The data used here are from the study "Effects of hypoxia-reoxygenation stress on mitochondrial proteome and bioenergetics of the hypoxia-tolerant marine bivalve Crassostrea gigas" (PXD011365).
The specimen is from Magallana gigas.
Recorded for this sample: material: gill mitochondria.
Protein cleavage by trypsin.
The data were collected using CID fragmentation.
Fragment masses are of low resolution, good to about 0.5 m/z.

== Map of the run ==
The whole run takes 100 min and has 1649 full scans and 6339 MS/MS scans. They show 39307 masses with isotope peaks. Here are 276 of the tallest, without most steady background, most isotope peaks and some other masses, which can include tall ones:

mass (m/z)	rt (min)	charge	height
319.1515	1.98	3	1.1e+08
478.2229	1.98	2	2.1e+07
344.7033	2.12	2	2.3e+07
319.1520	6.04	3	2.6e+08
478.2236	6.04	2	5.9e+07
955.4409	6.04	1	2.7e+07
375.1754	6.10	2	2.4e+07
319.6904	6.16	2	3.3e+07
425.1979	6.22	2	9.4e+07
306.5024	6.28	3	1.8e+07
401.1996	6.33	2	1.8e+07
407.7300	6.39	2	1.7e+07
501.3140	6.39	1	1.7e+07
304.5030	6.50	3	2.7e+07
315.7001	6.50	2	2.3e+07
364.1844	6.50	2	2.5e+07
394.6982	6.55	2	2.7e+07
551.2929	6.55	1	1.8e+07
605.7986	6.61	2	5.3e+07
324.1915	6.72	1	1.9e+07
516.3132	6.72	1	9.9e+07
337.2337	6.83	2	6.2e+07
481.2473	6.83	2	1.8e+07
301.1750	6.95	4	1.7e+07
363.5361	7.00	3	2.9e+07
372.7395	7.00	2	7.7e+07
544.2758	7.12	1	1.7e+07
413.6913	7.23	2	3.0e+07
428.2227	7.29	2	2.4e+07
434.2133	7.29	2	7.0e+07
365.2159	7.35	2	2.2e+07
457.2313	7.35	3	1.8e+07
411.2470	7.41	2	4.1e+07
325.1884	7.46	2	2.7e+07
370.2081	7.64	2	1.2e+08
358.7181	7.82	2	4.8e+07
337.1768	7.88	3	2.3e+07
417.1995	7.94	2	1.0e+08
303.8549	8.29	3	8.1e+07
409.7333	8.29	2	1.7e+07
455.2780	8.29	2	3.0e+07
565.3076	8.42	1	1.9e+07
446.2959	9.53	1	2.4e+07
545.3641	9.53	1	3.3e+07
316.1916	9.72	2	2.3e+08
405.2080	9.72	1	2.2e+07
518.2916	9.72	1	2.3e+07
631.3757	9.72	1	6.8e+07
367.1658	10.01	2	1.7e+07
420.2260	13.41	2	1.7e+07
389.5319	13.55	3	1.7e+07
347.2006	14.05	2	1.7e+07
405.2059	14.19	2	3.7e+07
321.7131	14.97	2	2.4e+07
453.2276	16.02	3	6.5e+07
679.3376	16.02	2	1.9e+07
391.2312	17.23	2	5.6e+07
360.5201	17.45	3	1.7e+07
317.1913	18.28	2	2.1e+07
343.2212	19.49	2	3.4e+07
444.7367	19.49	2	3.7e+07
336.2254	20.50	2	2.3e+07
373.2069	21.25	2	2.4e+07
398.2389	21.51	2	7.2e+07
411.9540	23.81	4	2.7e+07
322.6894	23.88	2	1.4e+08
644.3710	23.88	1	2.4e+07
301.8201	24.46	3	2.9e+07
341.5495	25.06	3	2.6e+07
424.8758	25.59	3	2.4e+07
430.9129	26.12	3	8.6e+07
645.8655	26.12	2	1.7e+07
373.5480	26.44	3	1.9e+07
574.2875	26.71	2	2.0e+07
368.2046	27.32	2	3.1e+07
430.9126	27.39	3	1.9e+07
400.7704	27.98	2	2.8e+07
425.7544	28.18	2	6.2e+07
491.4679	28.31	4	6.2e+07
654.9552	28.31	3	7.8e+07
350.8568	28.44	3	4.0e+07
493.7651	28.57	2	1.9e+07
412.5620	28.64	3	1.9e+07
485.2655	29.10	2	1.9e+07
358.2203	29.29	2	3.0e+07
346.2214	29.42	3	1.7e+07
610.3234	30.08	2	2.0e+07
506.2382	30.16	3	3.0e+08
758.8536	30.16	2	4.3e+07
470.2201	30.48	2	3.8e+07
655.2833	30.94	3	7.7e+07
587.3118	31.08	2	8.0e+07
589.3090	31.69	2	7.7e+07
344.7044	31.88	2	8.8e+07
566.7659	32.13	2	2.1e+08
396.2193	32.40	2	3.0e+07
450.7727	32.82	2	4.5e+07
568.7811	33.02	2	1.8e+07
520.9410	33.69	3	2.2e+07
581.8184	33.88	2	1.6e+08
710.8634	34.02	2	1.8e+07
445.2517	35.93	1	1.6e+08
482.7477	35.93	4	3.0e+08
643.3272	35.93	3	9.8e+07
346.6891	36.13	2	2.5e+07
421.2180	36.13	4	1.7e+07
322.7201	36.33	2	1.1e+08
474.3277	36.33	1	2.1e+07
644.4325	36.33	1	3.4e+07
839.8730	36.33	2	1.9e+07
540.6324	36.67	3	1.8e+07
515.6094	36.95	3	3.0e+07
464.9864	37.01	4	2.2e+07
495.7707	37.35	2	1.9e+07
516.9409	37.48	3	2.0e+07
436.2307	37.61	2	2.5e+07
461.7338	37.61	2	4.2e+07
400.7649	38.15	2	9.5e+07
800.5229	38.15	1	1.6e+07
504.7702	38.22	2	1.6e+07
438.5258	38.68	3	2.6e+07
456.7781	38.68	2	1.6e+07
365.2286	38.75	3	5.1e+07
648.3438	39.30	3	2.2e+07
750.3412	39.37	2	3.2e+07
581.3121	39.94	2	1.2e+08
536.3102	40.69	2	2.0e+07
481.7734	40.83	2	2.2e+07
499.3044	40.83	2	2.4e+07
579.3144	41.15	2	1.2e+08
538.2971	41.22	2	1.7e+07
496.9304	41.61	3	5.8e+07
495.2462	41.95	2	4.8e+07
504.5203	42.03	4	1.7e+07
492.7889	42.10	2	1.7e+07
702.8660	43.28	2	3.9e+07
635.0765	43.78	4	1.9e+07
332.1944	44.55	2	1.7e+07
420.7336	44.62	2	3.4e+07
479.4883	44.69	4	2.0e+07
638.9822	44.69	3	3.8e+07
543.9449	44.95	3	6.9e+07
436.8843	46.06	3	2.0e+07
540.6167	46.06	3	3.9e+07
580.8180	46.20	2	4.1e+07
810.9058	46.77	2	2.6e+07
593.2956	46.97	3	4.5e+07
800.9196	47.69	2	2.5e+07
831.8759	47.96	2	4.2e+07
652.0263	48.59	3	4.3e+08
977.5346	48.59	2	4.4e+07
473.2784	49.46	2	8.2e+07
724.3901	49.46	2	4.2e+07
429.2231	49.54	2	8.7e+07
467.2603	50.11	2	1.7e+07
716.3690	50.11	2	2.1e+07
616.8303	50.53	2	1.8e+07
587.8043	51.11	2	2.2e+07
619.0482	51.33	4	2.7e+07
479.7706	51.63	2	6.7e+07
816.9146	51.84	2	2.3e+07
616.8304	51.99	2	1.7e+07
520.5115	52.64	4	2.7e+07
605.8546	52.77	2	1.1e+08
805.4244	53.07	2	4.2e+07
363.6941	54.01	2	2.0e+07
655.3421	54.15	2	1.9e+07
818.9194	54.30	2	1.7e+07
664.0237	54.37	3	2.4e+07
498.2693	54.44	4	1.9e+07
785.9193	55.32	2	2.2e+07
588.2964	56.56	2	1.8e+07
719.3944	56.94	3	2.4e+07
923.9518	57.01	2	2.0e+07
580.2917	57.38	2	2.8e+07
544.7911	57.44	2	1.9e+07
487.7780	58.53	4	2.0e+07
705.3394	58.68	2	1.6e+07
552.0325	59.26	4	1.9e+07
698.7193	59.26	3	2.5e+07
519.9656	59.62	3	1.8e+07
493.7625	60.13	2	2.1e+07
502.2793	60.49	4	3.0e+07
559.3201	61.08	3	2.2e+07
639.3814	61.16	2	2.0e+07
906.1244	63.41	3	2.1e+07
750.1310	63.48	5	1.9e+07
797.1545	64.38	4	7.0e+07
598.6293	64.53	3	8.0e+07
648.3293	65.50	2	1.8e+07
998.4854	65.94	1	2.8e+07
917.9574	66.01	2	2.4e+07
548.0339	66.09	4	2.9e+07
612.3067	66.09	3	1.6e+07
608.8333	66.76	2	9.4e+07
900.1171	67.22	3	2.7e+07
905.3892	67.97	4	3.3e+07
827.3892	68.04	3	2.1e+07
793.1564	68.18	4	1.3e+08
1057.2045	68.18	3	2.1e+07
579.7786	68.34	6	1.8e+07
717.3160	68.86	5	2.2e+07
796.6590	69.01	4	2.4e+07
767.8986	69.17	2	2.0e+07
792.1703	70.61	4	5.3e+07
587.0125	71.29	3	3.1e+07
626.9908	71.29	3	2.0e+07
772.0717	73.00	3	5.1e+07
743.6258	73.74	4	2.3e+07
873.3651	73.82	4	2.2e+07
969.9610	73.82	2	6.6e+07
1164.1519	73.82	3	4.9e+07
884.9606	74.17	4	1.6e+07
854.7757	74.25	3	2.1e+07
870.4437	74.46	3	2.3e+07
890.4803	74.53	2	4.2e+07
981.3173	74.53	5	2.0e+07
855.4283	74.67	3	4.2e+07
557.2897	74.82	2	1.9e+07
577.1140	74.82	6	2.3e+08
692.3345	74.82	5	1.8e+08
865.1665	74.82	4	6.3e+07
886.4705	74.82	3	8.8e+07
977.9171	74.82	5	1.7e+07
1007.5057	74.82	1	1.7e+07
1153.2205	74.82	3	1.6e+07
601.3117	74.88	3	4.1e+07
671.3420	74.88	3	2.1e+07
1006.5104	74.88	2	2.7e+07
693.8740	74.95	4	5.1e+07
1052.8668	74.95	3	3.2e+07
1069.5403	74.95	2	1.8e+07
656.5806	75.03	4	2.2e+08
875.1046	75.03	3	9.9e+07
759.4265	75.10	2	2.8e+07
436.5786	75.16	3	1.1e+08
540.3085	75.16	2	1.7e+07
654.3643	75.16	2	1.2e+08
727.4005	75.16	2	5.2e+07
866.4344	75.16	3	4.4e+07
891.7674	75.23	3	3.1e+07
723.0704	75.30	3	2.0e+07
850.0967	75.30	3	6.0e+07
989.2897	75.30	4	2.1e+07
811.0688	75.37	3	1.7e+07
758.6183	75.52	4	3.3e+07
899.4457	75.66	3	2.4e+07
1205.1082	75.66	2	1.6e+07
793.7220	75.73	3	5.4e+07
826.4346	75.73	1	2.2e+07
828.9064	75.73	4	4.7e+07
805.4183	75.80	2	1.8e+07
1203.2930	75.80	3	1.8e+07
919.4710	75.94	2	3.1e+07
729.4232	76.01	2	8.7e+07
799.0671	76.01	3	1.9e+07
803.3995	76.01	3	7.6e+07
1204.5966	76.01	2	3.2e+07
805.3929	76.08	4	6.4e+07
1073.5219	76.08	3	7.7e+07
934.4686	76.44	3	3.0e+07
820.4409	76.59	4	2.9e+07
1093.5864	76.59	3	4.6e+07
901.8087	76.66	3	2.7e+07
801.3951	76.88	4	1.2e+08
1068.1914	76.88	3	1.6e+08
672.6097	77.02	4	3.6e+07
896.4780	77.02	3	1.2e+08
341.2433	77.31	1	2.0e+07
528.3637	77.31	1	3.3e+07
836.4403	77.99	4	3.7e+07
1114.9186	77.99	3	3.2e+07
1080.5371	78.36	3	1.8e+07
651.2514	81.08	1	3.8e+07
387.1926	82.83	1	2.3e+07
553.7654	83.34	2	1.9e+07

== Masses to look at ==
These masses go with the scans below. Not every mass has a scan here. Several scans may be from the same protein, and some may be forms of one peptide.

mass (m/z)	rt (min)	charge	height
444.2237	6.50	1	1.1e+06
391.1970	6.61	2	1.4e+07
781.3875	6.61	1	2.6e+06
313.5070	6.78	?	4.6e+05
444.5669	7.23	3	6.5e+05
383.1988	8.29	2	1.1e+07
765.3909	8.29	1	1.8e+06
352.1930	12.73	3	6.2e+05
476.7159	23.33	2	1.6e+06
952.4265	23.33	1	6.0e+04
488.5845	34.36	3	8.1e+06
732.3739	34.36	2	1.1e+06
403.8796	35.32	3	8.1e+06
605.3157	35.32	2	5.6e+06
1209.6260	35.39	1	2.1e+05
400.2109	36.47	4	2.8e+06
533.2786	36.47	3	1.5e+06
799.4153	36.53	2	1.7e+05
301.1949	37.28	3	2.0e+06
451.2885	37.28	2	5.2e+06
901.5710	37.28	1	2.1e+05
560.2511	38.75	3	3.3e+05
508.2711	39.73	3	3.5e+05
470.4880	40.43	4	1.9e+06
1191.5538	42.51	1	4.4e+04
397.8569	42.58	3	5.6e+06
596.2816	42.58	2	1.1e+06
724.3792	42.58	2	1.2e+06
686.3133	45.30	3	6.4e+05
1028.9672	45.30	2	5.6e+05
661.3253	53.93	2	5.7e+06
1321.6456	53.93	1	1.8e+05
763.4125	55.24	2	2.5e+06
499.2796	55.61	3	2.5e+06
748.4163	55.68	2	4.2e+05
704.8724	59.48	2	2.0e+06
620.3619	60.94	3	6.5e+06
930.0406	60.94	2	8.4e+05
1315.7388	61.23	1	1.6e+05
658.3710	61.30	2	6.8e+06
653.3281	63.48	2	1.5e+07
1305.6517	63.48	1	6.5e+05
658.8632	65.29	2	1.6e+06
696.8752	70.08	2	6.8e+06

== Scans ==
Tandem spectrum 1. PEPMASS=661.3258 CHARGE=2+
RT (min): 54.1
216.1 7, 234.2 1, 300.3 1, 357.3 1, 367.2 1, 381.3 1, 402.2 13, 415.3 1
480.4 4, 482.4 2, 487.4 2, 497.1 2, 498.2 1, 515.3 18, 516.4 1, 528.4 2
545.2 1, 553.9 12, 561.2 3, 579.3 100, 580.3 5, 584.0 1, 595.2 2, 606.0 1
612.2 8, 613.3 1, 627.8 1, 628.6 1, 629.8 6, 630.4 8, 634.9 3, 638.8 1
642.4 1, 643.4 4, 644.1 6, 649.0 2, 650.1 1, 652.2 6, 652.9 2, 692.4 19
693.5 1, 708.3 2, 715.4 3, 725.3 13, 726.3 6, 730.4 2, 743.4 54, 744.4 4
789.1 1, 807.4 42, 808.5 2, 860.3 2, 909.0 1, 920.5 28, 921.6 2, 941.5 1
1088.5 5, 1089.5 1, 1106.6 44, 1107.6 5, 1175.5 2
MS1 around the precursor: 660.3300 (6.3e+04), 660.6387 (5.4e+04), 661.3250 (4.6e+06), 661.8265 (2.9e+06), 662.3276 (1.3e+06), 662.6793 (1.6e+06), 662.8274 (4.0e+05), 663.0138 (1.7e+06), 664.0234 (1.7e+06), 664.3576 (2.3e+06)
First choice: SQWLDIPTM(ox)SK
Posterior probability: 0.99
Source protein: Branched-chain-amino-acid aminotransferase (A0A8W8N8Y6, Magallana gigas)
Annotation: 579.3 y5, 743.4 b6, 1106.6 y9, 807.4 y7, 920.5 y8, 692.4 y6, 515.3 b4, 402.2 b3, 725.3 b6-H2O, 553.9 y9^2, 630.4 b5, 612.2 b5-H2O, 216.1 b2, 1107.6 y9 isotope, 580.3 y5 isotope, 744.4 b6 isotope, 561.2 y5-H2O, 715.4 a6, 808.5 y7 isotope, 497.1 b4-H2O, 921.6 y8 isotope, 693.5 y6 isotope, 516.4 b4 isotope, 941.5 b8

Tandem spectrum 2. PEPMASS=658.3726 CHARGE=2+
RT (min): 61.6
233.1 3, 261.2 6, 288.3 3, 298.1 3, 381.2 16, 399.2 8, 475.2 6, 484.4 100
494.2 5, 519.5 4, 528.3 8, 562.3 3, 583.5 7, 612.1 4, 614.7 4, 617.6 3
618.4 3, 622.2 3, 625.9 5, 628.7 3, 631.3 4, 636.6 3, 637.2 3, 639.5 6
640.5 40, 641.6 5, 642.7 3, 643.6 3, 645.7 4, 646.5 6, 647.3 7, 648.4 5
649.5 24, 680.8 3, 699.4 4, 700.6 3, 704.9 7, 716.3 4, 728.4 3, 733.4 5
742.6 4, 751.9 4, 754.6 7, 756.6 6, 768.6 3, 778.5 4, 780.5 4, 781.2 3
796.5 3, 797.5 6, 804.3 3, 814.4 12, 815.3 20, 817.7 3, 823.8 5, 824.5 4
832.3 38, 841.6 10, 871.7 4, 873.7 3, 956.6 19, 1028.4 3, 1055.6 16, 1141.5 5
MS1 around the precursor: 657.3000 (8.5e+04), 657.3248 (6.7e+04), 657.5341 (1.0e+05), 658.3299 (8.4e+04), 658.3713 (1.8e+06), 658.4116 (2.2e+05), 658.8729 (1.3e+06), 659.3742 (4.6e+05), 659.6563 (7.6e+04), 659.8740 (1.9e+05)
First choice: FLVDSNGVPVLR
Posterior probability: 0.99
Source protein: Glutathione peroxidase (A7LAP1, Magallana gigas)
Annotation: 484.4 y4, 640.5 y6, 832.3 b8, 649.5 precursor-H2O^2, 815.3 b8-NH3, 956.6 y9, 1055.6 y10, 814.4 b8-H2O, 841.6 y8, 754.6 y7, 583.5 y5, 261.2 b2, 475.2 b4, 1141.5 b11, 733.4 b7, 641.6 y6 isotope, 824.5 y8-NH3, 716.3 b7-NH3, 288.3 y2, 562.3 b5, 233.1 a2

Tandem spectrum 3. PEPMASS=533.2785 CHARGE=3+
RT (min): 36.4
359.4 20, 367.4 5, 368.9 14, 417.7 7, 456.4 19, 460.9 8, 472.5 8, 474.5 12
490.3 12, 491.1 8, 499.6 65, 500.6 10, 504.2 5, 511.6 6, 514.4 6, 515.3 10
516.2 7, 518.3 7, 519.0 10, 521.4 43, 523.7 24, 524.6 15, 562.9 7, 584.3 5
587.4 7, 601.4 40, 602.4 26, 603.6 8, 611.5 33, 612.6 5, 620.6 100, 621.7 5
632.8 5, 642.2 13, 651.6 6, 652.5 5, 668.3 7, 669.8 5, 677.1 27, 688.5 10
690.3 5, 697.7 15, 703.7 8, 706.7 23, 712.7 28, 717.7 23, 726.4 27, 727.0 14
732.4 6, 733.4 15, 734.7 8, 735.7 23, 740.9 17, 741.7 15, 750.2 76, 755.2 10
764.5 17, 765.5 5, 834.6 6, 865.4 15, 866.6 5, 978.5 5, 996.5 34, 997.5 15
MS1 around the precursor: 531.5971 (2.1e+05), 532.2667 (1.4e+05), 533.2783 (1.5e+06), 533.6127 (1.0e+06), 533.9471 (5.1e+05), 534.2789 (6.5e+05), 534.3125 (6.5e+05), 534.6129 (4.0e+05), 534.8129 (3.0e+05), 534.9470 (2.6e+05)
First choice: VSEREYTMKDLVK
Posterior probability: 0.99
Source protein: Branched-chain-amino-acid aminotransferase (A0A8W8N8Y6, Magallana gigas)
Annotation: 620.6 b10^2, 750.2 y12^2, 499.6 y8^2, 601.4 b5, 996.5 b8, 611.5 b10-H2O^2, 677.1 b11^2, 726.4 b12^2, 602.4 y5, 706.7 y11^2, 359.4 y3, 764.5 b6, 740.9 y12-H2O^2, 997.5 b8 isotope, 865.4 b7, 733.4 y6, 642.2 y10^2, 474.5 y4, 603.6 y5 isotope, 562.9 b9^2, 834.6 y7, 765.5 b6 isotope, 866.6 b7 isotope, 367.4 y6^2

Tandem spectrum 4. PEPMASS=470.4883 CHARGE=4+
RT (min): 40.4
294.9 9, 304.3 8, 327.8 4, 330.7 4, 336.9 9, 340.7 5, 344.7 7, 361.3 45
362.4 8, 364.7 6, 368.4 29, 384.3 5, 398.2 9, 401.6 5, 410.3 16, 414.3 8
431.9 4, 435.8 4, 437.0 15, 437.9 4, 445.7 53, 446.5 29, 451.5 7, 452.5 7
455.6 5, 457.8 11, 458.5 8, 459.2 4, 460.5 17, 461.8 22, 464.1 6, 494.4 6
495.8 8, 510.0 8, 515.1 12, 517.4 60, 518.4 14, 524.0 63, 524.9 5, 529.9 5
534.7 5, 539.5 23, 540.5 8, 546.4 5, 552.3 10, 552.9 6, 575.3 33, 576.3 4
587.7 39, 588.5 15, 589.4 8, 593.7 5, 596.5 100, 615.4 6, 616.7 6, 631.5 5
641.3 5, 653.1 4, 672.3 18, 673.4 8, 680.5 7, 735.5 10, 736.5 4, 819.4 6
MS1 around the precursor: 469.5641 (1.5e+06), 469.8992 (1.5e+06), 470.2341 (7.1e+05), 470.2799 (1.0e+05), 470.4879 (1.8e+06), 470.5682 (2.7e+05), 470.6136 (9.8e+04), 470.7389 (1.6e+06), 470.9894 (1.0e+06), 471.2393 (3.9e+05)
First choice: LEGQFLNSYVHNSDKK
Posterior probability: 0.99
Source protein: Elongation factor Ts, mitochondrial (A0A8W8KPA0, Magallana gigas)
Annotation: 596.5 y10^2, 445.7 b8^2, 575.3 b5, 539.5 y9^2, 410.3 b4-H2O, 398.2 y10^3, 495.8 y8^2

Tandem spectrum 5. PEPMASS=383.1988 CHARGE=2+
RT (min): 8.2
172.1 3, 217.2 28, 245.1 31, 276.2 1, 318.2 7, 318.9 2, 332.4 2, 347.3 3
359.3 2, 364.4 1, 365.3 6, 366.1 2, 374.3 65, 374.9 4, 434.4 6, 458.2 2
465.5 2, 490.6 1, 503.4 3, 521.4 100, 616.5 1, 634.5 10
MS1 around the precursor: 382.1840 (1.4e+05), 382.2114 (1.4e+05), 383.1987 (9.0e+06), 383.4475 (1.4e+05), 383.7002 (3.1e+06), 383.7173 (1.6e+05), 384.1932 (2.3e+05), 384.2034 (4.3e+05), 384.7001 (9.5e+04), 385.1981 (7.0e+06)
First choice: MLSSATR
Posterior probability: 0.99
Source protein: Branched-chain-amino-acid aminotransferase (A0A8W8N8Y6, Magallana gigas)
Annotation: 521.4 y5, 374.3 precursor-H2O^2, 245.1 b2, 217.2 a2, 634.5 y6, 434.4 y4, 503.4 y5-H2O, 347.3 y3, 332.4 b3, 276.2 y2

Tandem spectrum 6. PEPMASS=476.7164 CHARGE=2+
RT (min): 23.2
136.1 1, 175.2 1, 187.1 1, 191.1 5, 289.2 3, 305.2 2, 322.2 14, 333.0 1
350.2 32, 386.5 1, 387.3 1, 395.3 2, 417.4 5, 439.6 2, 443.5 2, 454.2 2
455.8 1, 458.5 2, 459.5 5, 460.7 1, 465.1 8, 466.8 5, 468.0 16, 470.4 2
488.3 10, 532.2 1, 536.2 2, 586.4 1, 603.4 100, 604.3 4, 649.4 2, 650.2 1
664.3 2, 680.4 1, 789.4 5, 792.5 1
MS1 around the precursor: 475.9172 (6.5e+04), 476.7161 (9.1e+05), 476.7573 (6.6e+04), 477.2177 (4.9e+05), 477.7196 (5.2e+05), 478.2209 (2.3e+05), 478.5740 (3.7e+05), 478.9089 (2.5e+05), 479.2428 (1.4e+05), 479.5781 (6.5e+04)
First choice: YWDAQNR
Posterior probability: 0.98
Source protein: aspartate transaminase (CGI_10014092, K1RAL0, Magallana gigas)
Annotation: 603.4 y5, 350.2 b2, 468.0 precursor-H2O^2, 322.2 a2, 488.3 y4, 465.1 b3, 417.4 y3, 789.4 y6, 604.3 y5 isotope, 289.2 y2, 395.3 y6^2, 536.2 b4, 664.3 b5, 175.2 y1

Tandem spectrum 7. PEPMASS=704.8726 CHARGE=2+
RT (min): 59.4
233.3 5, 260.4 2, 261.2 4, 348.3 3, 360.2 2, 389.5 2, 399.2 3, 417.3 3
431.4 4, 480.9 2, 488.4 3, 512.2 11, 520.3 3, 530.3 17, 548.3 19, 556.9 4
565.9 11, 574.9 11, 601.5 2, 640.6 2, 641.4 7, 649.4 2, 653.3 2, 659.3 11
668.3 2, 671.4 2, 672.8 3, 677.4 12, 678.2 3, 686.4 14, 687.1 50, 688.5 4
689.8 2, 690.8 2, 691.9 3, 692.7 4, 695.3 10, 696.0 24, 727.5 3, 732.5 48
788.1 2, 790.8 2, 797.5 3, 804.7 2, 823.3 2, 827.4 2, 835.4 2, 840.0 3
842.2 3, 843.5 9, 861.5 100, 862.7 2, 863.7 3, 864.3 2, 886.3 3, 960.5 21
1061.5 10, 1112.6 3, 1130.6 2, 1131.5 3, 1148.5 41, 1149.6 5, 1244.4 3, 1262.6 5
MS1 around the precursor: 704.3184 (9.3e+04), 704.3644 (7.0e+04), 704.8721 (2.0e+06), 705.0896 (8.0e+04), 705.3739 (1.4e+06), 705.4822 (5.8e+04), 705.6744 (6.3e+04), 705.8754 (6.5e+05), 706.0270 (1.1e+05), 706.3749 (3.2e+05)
First choice: FLSTVEPM(ox)DILK
Posterior probability: 0.99
Source protein: Glutathione peroxidase (A7LAP1, Magallana gigas)
Annotation: 861.5 y7, 732.5 y6, 1148.5 y10, 696.0 precursor-H2O^2, 960.5 y8, 548.3 b5, 530.3 b5-H2O, 677.4 b6, 565.9 y10-H2O^2, 574.9 y10^2, 659.3 b6-H2O, 1061.5 y9, 843.5 y7-H2O, 1149.6 b10, 1262.6 b11, 233.3 a2, 261.2 b2, 520.3 a5, 348.3 b3, 488.4 y4, 1130.6 y10-H2O, 649.4 a6

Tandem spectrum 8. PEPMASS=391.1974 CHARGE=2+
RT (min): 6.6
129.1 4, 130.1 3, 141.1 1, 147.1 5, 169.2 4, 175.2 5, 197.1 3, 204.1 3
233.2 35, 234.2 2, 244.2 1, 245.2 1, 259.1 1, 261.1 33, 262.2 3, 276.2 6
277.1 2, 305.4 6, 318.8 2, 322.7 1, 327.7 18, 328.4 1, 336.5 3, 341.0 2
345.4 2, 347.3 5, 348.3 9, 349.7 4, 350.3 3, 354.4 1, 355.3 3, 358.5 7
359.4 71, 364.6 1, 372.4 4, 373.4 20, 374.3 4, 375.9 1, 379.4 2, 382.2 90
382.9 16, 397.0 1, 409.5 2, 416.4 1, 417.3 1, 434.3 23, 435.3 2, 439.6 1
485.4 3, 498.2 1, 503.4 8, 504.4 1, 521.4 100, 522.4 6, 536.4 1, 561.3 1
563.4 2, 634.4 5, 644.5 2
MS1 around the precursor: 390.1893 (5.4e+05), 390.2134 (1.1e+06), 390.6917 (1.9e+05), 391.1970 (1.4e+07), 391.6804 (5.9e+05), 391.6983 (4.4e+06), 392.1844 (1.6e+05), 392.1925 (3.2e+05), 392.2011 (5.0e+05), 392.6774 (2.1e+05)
Relative to scan 5, the neutral mass is about 16.00 Da heavier. Recurring here: scan 5's y2, y3, y4, y5 and y6. Moved by the same mass: that scan's b2 to 261.1, b3 to 348.3.
First choice: M(ox)LSSATR
Posterior probability: 0.99
Source protein: Branched-chain-amino-acid aminotransferase (A0A8W8N8Y6, Magallana gigas)
Annotation: 521.4 y5, 382.2 precursor-H2O^2, 233.2 a2, 261.1 b2, 434.3 y4, 348.3 b3, 503.4 y5-H2O, 276.2 y2, 522.4 y5 isotope, 634.4 y6, 347.3 y3, 175.2 y1

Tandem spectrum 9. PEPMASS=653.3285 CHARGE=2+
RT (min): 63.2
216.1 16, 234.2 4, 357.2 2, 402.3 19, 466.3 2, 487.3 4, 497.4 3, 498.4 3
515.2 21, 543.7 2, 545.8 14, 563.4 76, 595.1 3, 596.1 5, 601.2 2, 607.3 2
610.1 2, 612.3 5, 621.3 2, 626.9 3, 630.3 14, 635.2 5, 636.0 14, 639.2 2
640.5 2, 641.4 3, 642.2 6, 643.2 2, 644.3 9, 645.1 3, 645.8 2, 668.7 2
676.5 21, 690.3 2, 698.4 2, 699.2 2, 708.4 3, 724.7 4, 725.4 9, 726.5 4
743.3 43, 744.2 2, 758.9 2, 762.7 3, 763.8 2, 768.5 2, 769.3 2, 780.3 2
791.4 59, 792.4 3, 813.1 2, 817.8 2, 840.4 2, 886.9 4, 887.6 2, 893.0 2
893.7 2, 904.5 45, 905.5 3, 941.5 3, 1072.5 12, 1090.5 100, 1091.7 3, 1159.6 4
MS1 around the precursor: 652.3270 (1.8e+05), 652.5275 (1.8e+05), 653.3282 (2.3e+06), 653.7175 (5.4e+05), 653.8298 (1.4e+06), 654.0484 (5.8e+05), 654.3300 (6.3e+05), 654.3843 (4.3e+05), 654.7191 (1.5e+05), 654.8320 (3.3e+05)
Relative to scan 1, the neutral mass is about 15.99 Da lighter. Recurring here: that scan's b2, b3, b4, b5, b6 and b8. Shifted by that mass: that scan's y5 to 563.4, y6 to 676.5, y7 to 791.4, y8 to 904.5, y9 to 1090.5.
First choice: SQWLDIPTMSK
Posterior probability: 0.99
Source protein: Branched-chain-amino-acid aminotransferase (A0A8W8N8Y6, Magallana gigas)
Annotation: 1090.5 y9, 563.4 y5, 791.4 y7, 904.5 y8, 743.3 b6, 515.2 b4, 676.5 y6, 402.3 b3, 216.1 b2, 630.3 b5, 545.8 y9^2, 1072.5 b9, 644.3 precursor-H2O^2, 725.4 b6-H2O, 612.3 b5-H2O, 487.3 a4, 1159.6 b10, 234.2 y2, 941.5 b8, 498.4 b4-NH3, 497.4 b4-H2O, 1091.7 y9 isotope, 792.4 y7 isotope, 905.5 y8 isotope, 466.3 y4, 744.2 b6 isotope, 840.4 b7

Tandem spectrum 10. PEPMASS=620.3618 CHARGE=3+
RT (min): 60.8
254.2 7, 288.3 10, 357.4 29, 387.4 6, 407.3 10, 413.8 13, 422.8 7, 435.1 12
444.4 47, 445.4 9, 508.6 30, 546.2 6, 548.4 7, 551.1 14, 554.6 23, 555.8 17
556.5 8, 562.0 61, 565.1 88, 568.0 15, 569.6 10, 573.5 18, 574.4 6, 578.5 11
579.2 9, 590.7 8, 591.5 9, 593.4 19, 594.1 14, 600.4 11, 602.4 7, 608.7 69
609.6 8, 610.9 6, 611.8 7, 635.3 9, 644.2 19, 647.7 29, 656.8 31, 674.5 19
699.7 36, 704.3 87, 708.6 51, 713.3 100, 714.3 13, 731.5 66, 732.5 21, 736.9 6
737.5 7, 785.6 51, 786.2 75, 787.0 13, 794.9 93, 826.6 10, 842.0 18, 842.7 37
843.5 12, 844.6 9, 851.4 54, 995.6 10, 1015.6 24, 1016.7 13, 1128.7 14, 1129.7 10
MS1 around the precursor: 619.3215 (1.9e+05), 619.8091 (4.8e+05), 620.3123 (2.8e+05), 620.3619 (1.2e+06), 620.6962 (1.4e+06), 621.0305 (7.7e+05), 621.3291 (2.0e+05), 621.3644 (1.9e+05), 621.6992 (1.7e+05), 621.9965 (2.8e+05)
First choice: ASLYIRPTLIGTEGVLR
Posterior probability: 0.99
Source protein: Branched-chain-amino-acid aminotransferase (A0A8W8N8Y6, Magallana gigas)
Annotation: 713.3 y13^2, 794.9 y14^2, 565.1 b10^2, 731.5 y7, 851.4 y15^2, 708.6 b13^2, 444.4 y4, 656.8 y12^2, 508.6 b9^2, 1015.6 b9, 732.5 y7 isotope, 593.4 b11^2, 674.5 y6, 644.2 b12^2, 573.5 y5, 568.0 y15^3, 1128.7 b10, 1016.7 b9 isotope, 413.8 y8-H2O^2, 578.5 y11^2, 288.3 y2, 569.6 y11-H2O^2, 1129.7 b10 isotope, 407.3 a4, 445.4 y4 isotope, 548.4 b5, 254.2 b3-H2O, 422.8 y8^2, 574.4 y5 isotope, 736.9 b14^2, 387.4 y3

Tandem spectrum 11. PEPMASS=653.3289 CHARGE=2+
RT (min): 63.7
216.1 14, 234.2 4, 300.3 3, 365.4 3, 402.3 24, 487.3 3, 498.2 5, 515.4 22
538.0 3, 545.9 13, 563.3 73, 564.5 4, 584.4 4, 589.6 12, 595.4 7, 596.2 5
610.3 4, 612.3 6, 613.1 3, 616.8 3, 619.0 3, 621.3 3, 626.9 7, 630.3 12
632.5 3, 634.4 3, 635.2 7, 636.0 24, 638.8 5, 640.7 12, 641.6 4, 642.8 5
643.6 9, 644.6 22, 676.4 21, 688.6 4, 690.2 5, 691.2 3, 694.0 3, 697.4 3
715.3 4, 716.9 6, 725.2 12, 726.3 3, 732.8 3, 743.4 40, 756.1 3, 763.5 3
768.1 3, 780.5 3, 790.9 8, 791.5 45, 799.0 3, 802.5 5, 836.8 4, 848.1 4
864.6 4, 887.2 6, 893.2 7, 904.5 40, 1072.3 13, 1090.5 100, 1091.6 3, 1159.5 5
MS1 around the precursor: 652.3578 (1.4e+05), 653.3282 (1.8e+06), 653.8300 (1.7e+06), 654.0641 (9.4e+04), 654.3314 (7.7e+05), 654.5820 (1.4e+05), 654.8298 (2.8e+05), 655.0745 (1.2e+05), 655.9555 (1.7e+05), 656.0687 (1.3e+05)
Same precursor as scan 9. The peaks in common include that scan's b10, y2, y5, y6, y7, y8, y9 and y9^2.
First choice: SQWLDIPTMSK
Posterior probability: 0.99
Source protein: Branched-chain-amino-acid aminotransferase (A0A8W8N8Y6, Magallana gigas)
Annotation: 1090.5 y9, 563.3 y5, 791.5 y7, 904.5 y8, 743.4 b6, 402.3 b3, 515.4 b4, 644.6 precursor-H2O^2, 676.4 y6, 216.1 b2, 545.9 y9^2, 1072.3 b9, 630.3 b5, 725.2 b6-H2O, 612.3 b5-H2O, 1159.5 b10, 498.2 b4-NH3, 564.5 y5 isotope, 234.2 y2, 365.4 y3, 487.3 a4, 1091.6 y9 isotope

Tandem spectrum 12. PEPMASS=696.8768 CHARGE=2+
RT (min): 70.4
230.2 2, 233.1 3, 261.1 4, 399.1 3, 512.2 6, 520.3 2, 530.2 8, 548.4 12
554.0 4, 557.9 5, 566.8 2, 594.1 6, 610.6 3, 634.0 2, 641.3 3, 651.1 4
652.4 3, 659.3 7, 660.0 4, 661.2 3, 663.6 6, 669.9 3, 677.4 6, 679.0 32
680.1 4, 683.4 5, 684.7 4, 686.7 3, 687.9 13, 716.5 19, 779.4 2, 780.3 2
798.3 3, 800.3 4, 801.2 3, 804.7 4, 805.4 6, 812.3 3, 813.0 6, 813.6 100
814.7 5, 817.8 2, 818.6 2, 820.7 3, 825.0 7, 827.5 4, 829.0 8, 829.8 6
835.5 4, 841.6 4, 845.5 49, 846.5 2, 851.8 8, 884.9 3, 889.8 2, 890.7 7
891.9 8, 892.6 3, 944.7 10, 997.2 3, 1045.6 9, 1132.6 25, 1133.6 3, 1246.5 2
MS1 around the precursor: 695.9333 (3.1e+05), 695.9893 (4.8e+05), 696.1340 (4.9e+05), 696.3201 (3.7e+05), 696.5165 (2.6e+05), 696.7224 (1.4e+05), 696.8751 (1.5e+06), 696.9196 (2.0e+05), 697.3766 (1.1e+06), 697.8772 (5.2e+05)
Against scan 7, the neutral mass is about 15.99 Da lighter. The peaks in common include that scan's b5 and b6. Moved by the same mass: scan 7's b10 to 1133.6, y6 to 716.5, y7 to 845.5, y8 to 944.7, y9 to 1045.6.
First choice: FLSTVEPMDILK
Posterior probability: 0.99
Source protein: Glutathione peroxidase (A7LAP1, Magallana gigas)
Annotation: 845.5 y7, 1132.6 y10, 716.5 y6, 687.9 precursor-H2O^2, 548.4 b5, 944.7 y8, 1045.6 y9, 530.2 b5-H2O, 677.4 b6, 827.5 y7-H2O, 1133.6 b10, 233.1 a2, 846.5 y7 isotope, 566.8 y10^2, 520.3 a5

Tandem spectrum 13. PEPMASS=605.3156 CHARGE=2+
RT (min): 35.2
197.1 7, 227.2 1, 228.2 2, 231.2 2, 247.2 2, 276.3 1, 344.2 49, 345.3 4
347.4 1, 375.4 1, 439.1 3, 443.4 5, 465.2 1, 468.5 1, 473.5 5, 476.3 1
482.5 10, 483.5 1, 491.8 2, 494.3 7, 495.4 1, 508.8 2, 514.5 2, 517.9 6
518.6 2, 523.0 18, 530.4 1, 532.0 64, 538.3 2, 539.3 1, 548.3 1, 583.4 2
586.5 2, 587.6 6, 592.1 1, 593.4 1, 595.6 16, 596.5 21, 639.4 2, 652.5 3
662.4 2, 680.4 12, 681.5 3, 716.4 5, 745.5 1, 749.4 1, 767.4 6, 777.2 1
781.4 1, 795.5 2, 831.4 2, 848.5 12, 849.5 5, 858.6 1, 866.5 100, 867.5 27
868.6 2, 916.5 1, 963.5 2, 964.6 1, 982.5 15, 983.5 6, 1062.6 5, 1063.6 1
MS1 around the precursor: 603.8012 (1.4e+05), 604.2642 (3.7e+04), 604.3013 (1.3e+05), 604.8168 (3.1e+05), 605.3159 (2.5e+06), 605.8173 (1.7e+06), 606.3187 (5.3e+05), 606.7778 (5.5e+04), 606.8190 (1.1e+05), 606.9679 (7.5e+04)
First choice: VKHEWSVPVE
Posterior probability: 0.99
Source protein: Branched-chain-amino-acid aminotransferase (A0A8W8N8Y6, Magallana gigas)
Annotation: 866.5 b7, 532.0 b9^2, 344.2 y3, 867.5 b7 isotope, 596.5 precursor-H2O^2, 523.0 b9-H2O^2, 982.5 y8, 680.4 b5, 848.5 b7-H2O, 482.5 b8^2, 494.3 b4, 767.4 b6, 983.5 y8 isotope, 1062.6 b9, 443.4 y4, 716.4 y6, 681.5 b5 isotope, 963.5 b8, 491.8 y8^2, 228.2 b2, 1063.6 b9 isotope, 495.4 b4 isotope

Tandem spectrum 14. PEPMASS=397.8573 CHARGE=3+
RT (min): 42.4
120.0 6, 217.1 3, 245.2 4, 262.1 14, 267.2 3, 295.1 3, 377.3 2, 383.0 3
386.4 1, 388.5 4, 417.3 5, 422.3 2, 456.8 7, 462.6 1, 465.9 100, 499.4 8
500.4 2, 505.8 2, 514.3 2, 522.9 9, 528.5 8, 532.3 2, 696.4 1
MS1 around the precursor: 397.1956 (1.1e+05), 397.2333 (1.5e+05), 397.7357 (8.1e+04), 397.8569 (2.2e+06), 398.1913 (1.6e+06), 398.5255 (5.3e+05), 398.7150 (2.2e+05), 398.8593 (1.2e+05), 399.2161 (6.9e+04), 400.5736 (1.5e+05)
First choice: FNPHESFWK
Posterior probability: 0.99
Source protein: Glutathione peroxidase (A7LAP1, Magallana gigas)
Annotation: 465.9 y7^2, 262.1 b2, 522.9 y8^2, 456.8 y7-H2O^2, 417.3 y6^2, 245.2 b2-NH3, 696.4 y5

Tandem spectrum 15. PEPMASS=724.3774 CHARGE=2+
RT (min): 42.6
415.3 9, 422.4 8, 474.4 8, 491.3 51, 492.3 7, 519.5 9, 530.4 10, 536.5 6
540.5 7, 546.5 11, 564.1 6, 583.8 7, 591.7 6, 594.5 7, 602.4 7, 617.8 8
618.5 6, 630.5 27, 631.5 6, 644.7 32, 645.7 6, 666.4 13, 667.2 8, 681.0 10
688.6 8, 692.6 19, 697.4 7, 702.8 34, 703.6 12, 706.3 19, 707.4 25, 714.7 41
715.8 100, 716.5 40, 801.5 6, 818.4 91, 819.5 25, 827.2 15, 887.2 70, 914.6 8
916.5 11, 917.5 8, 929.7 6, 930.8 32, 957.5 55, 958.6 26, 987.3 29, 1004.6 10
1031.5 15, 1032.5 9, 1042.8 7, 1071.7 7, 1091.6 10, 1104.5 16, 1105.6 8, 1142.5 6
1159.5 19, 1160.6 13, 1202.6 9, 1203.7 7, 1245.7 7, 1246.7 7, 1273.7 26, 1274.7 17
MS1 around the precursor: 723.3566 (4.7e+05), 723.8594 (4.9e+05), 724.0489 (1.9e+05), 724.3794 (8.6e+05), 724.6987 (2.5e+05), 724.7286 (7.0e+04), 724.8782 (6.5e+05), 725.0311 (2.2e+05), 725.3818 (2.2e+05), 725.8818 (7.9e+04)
First choice: VNLFRPTENMAR
Posterior probability: 0.99
Source protein: Branched-chain-amino-acid aminotransferase (A0A8W8N8Y6, Magallana gigas)
Annotation: 715.8 precursor-H2O^2, 818.4 y7, 957.5 b8, 491.3 y4, 630.5 b5, 1273.7 b11, 958.6 b8 isotope, 819.5 y7 isotope, 1274.7 b11 isotope, 1202.6 b10, 474.4 b4, 492.3 y4 isotope, 1245.7 a11, 1071.7 b9, 1203.7 b10 isotope, 801.5 y7-NH3, 929.7 a8, 631.5 b5 isotope

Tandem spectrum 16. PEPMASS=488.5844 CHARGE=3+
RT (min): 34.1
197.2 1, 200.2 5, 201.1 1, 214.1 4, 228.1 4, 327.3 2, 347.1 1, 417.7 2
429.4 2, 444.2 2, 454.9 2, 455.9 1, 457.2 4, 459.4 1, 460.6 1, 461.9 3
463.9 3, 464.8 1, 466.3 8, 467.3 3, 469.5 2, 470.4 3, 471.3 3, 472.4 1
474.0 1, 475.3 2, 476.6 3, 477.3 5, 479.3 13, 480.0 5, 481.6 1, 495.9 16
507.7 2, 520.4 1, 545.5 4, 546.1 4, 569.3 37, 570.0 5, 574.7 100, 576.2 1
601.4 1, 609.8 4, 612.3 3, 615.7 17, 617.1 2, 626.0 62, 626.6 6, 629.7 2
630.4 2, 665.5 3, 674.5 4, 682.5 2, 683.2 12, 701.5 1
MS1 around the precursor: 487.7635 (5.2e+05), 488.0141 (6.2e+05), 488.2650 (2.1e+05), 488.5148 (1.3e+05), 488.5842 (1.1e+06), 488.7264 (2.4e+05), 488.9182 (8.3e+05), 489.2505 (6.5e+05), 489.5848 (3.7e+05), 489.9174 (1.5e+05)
First choice: VNLFRPTENM(ox)AR
Posterior probability: 0.99
Source protein: Branched-chain-amino-acid aminotransferase (A0A8W8N8Y6, Magallana gigas)
Annotation: 626.0 y10^2, 569.3 y9^2, 495.9 y8^2, 479.3 b8^2, 683.2 y11^2, 214.1 b2, 609.8 b10^2, 630.4 b5, 327.3 b3

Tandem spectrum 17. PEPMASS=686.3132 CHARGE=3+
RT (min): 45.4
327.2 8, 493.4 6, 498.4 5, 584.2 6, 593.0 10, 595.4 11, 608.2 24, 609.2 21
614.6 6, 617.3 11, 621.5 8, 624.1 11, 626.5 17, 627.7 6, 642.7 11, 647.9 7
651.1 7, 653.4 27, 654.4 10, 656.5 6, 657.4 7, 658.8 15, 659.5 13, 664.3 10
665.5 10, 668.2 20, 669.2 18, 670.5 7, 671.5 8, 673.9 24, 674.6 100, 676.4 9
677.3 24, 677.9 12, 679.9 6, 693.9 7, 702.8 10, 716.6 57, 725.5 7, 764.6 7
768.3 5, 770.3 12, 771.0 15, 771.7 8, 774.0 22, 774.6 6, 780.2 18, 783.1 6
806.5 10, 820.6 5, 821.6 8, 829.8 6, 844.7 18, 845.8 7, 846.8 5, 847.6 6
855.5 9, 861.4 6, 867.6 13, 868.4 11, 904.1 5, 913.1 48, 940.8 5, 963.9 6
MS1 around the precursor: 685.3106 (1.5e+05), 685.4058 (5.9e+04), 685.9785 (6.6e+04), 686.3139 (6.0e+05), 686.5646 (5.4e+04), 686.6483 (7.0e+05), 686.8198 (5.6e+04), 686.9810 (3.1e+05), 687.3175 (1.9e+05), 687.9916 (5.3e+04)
First choice: ITDYDPTPANTGGTPYSMR
Posterior probability: 0.90
Source protein: LIM and SH3 domain protein Lasp (CGI_10024066, K1QNP7, Magallana gigas)
Annotation: 716.6 y14-H2O^2, 913.1 y17-H2O^2, 653.4 y5, 608.2 b5, 677.3 y13^2 or a6, 626.5 y12^2, 867.6 b17-H2O^2, 624.1 b12^2, 595.4 b11^2, 806.5 b7, 654.4 y5 isotope, 702.8 b14^2, 725.5 y14^2, 493.4 b4, 783.1 y15^2

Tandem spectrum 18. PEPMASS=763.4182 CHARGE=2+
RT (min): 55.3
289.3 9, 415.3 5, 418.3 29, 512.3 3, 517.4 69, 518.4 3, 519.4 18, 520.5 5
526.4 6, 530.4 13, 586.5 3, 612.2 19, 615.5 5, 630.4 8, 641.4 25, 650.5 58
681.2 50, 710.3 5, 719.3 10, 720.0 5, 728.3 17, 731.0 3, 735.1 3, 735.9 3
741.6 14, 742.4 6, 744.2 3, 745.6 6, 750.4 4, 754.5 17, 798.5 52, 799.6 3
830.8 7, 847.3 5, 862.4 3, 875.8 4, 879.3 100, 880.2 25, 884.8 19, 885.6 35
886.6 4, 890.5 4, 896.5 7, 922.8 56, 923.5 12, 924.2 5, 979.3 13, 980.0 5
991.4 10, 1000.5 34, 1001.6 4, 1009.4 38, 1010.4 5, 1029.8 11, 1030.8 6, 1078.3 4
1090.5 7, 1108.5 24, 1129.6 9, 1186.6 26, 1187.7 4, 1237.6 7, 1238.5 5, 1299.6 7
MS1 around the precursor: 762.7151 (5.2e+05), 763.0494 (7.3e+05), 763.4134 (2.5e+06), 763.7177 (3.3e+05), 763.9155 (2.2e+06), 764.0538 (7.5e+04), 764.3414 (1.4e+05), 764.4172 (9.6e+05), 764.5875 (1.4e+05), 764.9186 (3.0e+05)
First choice: LLLGEDSPAIVENR
Posterior probability: 0.90
Source protein: aspartate transaminase (CGI_10014092, K1RAL0, Magallana gigas)
Annotation: 517.4 y4, 650.5 y12^2, 798.5 y7, 1009.4 b10, 885.6 y8, 1000.5 y9, 418.3 y3, 1186.6 y11, 641.4 b6, 1108.5 b11, 728.3 b7, 754.5 precursor-H2O^2, 991.4 b10-H2O, 1129.6 y10, 289.3 y2, 630.4 y5, 1299.6 y12, 1237.6 b12, 896.5 b9, 526.4 b5, 1238.5 b12 isotope, 710.3 b7-H2O, 1010.4 b10 isotope, 886.6 y8 isotope, 1001.6 y9 isotope, 1187.7 y11 isotope, 518.4 y4 isotope, 799.6 y7 isotope

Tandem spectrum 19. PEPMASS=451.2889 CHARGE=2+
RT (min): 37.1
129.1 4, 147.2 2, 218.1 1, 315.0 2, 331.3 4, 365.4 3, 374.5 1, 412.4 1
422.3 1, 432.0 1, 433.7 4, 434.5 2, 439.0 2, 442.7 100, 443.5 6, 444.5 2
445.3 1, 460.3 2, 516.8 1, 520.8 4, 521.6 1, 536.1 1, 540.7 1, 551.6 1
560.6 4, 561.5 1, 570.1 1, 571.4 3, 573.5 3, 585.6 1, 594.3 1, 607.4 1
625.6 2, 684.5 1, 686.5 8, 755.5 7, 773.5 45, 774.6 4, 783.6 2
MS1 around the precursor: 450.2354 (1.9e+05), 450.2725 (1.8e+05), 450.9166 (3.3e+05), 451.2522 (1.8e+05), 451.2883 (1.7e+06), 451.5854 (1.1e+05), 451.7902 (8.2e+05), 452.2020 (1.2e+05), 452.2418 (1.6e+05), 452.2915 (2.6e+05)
First choice: KSLLELAK
Posterior probability: 0.99
Source protein: Branched-chain-amino-acid aminotransferase (A0A8W8N8Y6, Magallana gigas)
Annotation: 442.7 precursor-H2O^2, 773.5 y7, 686.5 y6, 331.3 y3, 774.6 y7 isotope, 129.1 y1-H2O, 573.5 y5, 571.4 b5

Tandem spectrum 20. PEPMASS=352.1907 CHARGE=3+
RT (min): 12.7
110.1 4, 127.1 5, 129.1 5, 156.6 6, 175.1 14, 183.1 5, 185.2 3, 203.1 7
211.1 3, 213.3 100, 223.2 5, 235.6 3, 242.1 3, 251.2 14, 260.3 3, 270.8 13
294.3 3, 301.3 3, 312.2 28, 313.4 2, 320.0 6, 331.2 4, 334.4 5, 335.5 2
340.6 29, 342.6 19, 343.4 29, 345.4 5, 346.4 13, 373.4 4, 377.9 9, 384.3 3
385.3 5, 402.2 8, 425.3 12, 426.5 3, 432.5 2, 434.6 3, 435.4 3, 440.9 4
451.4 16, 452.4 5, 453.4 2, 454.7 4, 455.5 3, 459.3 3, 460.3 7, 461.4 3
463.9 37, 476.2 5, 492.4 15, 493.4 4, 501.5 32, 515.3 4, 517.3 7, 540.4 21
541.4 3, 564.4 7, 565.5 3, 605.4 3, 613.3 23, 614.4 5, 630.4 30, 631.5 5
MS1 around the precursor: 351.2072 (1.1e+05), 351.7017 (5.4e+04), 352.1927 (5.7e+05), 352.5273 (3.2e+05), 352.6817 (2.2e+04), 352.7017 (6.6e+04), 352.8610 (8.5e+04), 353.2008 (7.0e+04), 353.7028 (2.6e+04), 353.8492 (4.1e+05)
First choice: KGDTLDIHR
Posterior probability: 0.99
Source protein: Magnesium transporter protein 1 (A0A8W8L2E9, Magallana gigas)
Annotation: 213.3 y3^2, 463.9 y8^2, 630.4 b6, 312.2 y2, 613.3 b6-NH3, 540.4 y4, 175.1 y1, 346.4 precursor-H2O^3, 270.8 y4^2, 425.3 y3, 377.9 y6^2, 402.2 b4, 631.5 b6 isotope, 614.4 b6-NH3 isotope, 110.1 immonium H, 515.3 b5, 426.5 y3 isotope, 541.4 y4 isotope, 301.3 b3

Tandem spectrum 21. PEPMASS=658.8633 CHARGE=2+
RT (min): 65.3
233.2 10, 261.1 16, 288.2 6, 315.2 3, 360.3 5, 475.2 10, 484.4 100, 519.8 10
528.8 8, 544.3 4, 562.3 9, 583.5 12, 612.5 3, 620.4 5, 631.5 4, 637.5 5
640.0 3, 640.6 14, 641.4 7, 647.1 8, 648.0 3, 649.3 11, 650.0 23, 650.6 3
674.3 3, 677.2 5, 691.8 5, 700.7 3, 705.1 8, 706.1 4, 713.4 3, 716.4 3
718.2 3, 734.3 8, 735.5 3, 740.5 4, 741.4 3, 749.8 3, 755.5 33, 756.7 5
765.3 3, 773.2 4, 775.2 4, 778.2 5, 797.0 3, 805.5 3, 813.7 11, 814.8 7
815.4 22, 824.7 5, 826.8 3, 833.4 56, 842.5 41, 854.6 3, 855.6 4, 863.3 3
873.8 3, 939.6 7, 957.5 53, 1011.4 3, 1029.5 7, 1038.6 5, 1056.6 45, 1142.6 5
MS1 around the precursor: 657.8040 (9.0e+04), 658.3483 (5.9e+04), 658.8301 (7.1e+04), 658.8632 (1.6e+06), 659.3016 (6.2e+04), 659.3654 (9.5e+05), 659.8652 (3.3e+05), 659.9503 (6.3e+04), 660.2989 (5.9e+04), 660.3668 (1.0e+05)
Against scan 2, the neutral mass is about 0.98 Da heavier. Shared peaks include that scan's b2, b4, b5, y2, y4, y5 and y6.
First choice: FLVDSN(deam)GVPVLR
Posterior probability: 0.99
Source protein: Glutathione peroxidase (A7LAP1, Magallana gigas)
Annotation: 484.4 y4, 833.4 b8, 957.5 y9, 1056.6 y10, 842.5 y8, 755.5 y7, 650.0 precursor-H2O^2, 815.4 b8-H2O, 261.1 b2, 640.6 y6, 583.5 y5, 475.2 b4, 519.8 y10-H2O^2, 233.2 a2, 562.3 b5, 528.8 y10^2, 734.3 b7, 1029.5 b10, 939.6 y9-H2O, 288.2 y2, 360.3 b3, 1142.6 b11, 756.7 y7 isotope, 1038.6 y10-H2O, 677.2 b6, 544.3 b5-H2O, 716.4 b7-H2O

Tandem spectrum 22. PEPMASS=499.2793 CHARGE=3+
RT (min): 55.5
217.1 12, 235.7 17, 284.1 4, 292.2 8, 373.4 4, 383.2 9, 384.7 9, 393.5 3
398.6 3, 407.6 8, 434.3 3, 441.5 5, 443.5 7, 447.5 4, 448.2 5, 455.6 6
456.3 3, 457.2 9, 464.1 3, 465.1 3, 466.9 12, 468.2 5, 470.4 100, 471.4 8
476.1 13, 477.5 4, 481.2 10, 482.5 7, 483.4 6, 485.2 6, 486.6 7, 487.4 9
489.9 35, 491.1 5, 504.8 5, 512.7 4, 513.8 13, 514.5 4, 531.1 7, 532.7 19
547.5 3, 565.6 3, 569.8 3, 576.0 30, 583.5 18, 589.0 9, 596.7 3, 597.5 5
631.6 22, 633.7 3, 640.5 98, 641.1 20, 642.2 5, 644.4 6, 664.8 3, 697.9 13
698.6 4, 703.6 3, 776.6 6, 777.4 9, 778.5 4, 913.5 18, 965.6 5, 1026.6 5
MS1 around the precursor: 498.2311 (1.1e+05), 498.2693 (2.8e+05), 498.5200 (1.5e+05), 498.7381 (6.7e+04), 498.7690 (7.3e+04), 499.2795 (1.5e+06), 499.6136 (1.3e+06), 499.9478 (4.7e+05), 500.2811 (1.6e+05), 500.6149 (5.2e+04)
First choice: TDEGKPWVLPVVR
Posterior probability: 0.99
Source protein: aspartate transaminase (CGI_10014092, K1RAL0, Magallana gigas)
Annotation: 470.4 y4, 640.5 y11^2, 576.0 y10^2, 631.6 y11-H2O^2, 913.5 b8, 583.5 y5, 235.7 y4^2, 697.9 y12^2, 513.8 b9^2, 217.1 b2, 457.2 b8^2, 471.4 y4 isotope, 531.1 b5, 965.6 y8, 1026.6 b9, 373.4 y3, 547.5 y9^2

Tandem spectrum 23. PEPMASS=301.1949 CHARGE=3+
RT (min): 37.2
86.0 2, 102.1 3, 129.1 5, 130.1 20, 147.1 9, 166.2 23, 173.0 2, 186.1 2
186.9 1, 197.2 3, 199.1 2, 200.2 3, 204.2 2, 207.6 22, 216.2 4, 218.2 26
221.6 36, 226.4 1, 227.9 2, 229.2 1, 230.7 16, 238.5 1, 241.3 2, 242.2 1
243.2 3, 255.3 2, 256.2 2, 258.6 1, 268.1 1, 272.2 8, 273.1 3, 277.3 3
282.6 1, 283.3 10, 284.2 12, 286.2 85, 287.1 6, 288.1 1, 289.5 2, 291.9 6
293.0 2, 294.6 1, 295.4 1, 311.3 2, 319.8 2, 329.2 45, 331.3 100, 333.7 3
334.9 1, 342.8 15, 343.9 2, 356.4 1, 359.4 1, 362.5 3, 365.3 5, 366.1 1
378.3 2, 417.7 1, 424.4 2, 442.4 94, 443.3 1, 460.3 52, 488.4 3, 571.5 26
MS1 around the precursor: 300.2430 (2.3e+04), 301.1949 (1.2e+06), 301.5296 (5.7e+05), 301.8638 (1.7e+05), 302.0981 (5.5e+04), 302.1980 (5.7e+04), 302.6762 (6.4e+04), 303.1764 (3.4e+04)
First choice: KSLLELAK
Posterior probability: 0.99
Source protein: Branched-chain-amino-acid aminotransferase (A0A8W8N8Y6, Magallana gigas)
Annotation: 331.3 y3, 442.4 b4, 286.2 b5^2, 460.3 y4, 329.2 b3, 221.6 b4^2, 571.5 b5, 218.2 y2, 166.2 y3^2, 130.1 y1-NH3, 230.7 y4^2, 342.8 b6^2, 147.1 y1, 216.2 b2, 200.2 y2-H2O, 311.3 b3-H2O, 199.1 b2-NH3, 443.3 b4 isotope

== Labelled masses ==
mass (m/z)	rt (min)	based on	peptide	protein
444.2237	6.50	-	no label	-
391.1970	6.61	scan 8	M(ox)LSSATR	Branched-chain-amino-acid aminotransferase (A0A8W8N8Y6)
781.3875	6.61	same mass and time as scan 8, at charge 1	M(ox)LSSATR	Branched-chain-amino-acid aminotransferase (A0A8W8N8Y6)
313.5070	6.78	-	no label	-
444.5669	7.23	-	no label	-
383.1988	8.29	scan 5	MLSSATR	Branched-chain-amino-acid aminotransferase (A0A8W8N8Y6)
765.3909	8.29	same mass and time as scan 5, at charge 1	MLSSATR	Branched-chain-amino-acid aminotransferase (A0A8W8N8Y6)
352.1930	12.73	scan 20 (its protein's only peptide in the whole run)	KGDTLDIHR	Magnesium transporter protein 1 (A0A8W8L2E9) (rests on one peptide)
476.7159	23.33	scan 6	YWDAQNR	aspartate transaminase (K1RAL0)
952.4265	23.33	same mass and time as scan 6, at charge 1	YWDAQNR	aspartate transaminase (K1RAL0)
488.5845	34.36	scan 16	VNLFRPTENM(ox)AR	Branched-chain-amino-acid aminotransferase (A0A8W8N8Y6)
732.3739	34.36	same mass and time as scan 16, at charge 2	VNLFRPTENM(ox)AR	Branched-chain-amino-acid aminotransferase (A0A8W8N8Y6)
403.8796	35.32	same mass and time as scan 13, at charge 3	VKHEWSVPVE	Branched-chain-amino-acid aminotransferase (A0A8W8N8Y6)
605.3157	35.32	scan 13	VKHEWSVPVE	Branched-chain-amino-acid aminotransferase (A0A8W8N8Y6)
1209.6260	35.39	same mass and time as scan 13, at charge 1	VKHEWSVPVE	Branched-chain-amino-acid aminotransferase (A0A8W8N8Y6)
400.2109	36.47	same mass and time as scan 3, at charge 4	VSEREYTMKDLVK	Branched-chain-amino-acid aminotransferase (A0A8W8N8Y6)
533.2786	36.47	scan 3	VSEREYTMKDLVK	Branched-chain-amino-acid aminotransferase (A0A8W8N8Y6)
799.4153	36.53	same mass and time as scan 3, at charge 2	VSEREYTMKDLVK	Branched-chain-amino-acid aminotransferase (A0A8W8N8Y6)
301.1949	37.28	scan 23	KSLLELAK	Branched-chain-amino-acid aminotransferase (A0A8W8N8Y6)
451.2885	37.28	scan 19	KSLLELAK	Branched-chain-amino-acid aminotransferase (A0A8W8N8Y6)
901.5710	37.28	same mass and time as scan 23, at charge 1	KSLLELAK	Branched-chain-amino-acid aminotransferase (A0A8W8N8Y6)
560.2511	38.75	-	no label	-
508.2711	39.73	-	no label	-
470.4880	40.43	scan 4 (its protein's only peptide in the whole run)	LEGQFLNSYVHNSDKK	Elongation factor Ts, mitochondrial (A0A8W8KPA0) (rests on one peptide)
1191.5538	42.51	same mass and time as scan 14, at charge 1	FNPHESFWK	Glutathione peroxidase (A7LAP1)
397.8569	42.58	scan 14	FNPHESFWK	Glutathione peroxidase (A7LAP1)
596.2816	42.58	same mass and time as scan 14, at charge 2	FNPHESFWK	Glutathione peroxidase (A7LAP1)
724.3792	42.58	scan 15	VNLFRPTENMAR	Branched-chain-amino-acid aminotransferase (A0A8W8N8Y6)
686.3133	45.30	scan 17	ITDYDPTPANTGGTPYSMR	LIM and SH3 domain protein Lasp (K1QNP7)
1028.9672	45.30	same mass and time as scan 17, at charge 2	ITDYDPTPANTGGTPYSMR	LIM and SH3 domain protein Lasp (K1QNP7)
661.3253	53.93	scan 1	SQWLDIPTM(ox)SK	Branched-chain-amino-acid aminotransferase (A0A8W8N8Y6)
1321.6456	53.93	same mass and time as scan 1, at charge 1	SQWLDIPTM(ox)SK	Branched-chain-amino-acid aminotransferase (A0A8W8N8Y6)
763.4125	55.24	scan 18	LLLGEDSPAIVENR	aspartate transaminase (K1RAL0)
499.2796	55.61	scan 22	TDEGKPWVLPVVR	aspartate transaminase (K1RAL0)
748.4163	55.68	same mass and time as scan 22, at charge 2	TDEGKPWVLPVVR	aspartate transaminase (K1RAL0)
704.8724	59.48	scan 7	FLSTVEPM(ox)DILK	Glutathione peroxidase (A7LAP1)
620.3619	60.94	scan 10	ASLYIRPTLIGTEGVLR	Branched-chain-amino-acid aminotransferase (A0A8W8N8Y6)
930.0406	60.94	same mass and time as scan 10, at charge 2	ASLYIRPTLIGTEGVLR	Branched-chain-amino-acid aminotransferase (A0A8W8N8Y6)
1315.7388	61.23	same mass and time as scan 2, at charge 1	FLVDSNGVPVLR	Glutathione peroxidase (A7LAP1)
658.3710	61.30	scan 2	FLVDSNGVPVLR	Glutathione peroxidase (A7LAP1)
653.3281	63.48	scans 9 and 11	SQWLDIPTMSK	Branched-chain-amino-acid aminotransferase (A0A8W8N8Y6)
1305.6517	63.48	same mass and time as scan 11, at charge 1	SQWLDIPTMSK	Branched-chain-amino-acid aminotransferase (A0A8W8N8Y6)
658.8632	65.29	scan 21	FLVDSN(deam)GVPVLR	Glutathione peroxidase (A7LAP1)
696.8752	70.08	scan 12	FLSTVEPMDILK	Glutathione peroxidase (A7LAP1)

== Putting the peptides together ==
- Scans 1, 3, 5, 8, 9, 10, 11, 13, 15, 16, 19 and 23: 7 peptides of Branched-chain-amino-acid aminotransferase (A0A8W8N8Y6, Magallana gigas). These scans cover residues 116-134, 166-182, 299-306, 313-325, 354-364 and 384-393 of its 393 residues.
- Scans 2, 7, 12, 14 and 21: 3 peptides of Glutathione peroxidase (A7LAP1, Magallana gigas). These scans cover residues 168-176 and 190-213 of its 242 residues.
- Scans 6, 18 and 22: 3 peptides of aspartate transaminase (CGI_10014092, K1RAL0, Magallana gigas). These scans cover residues 41-53, 85-98 and 154-160 of its 407 residues.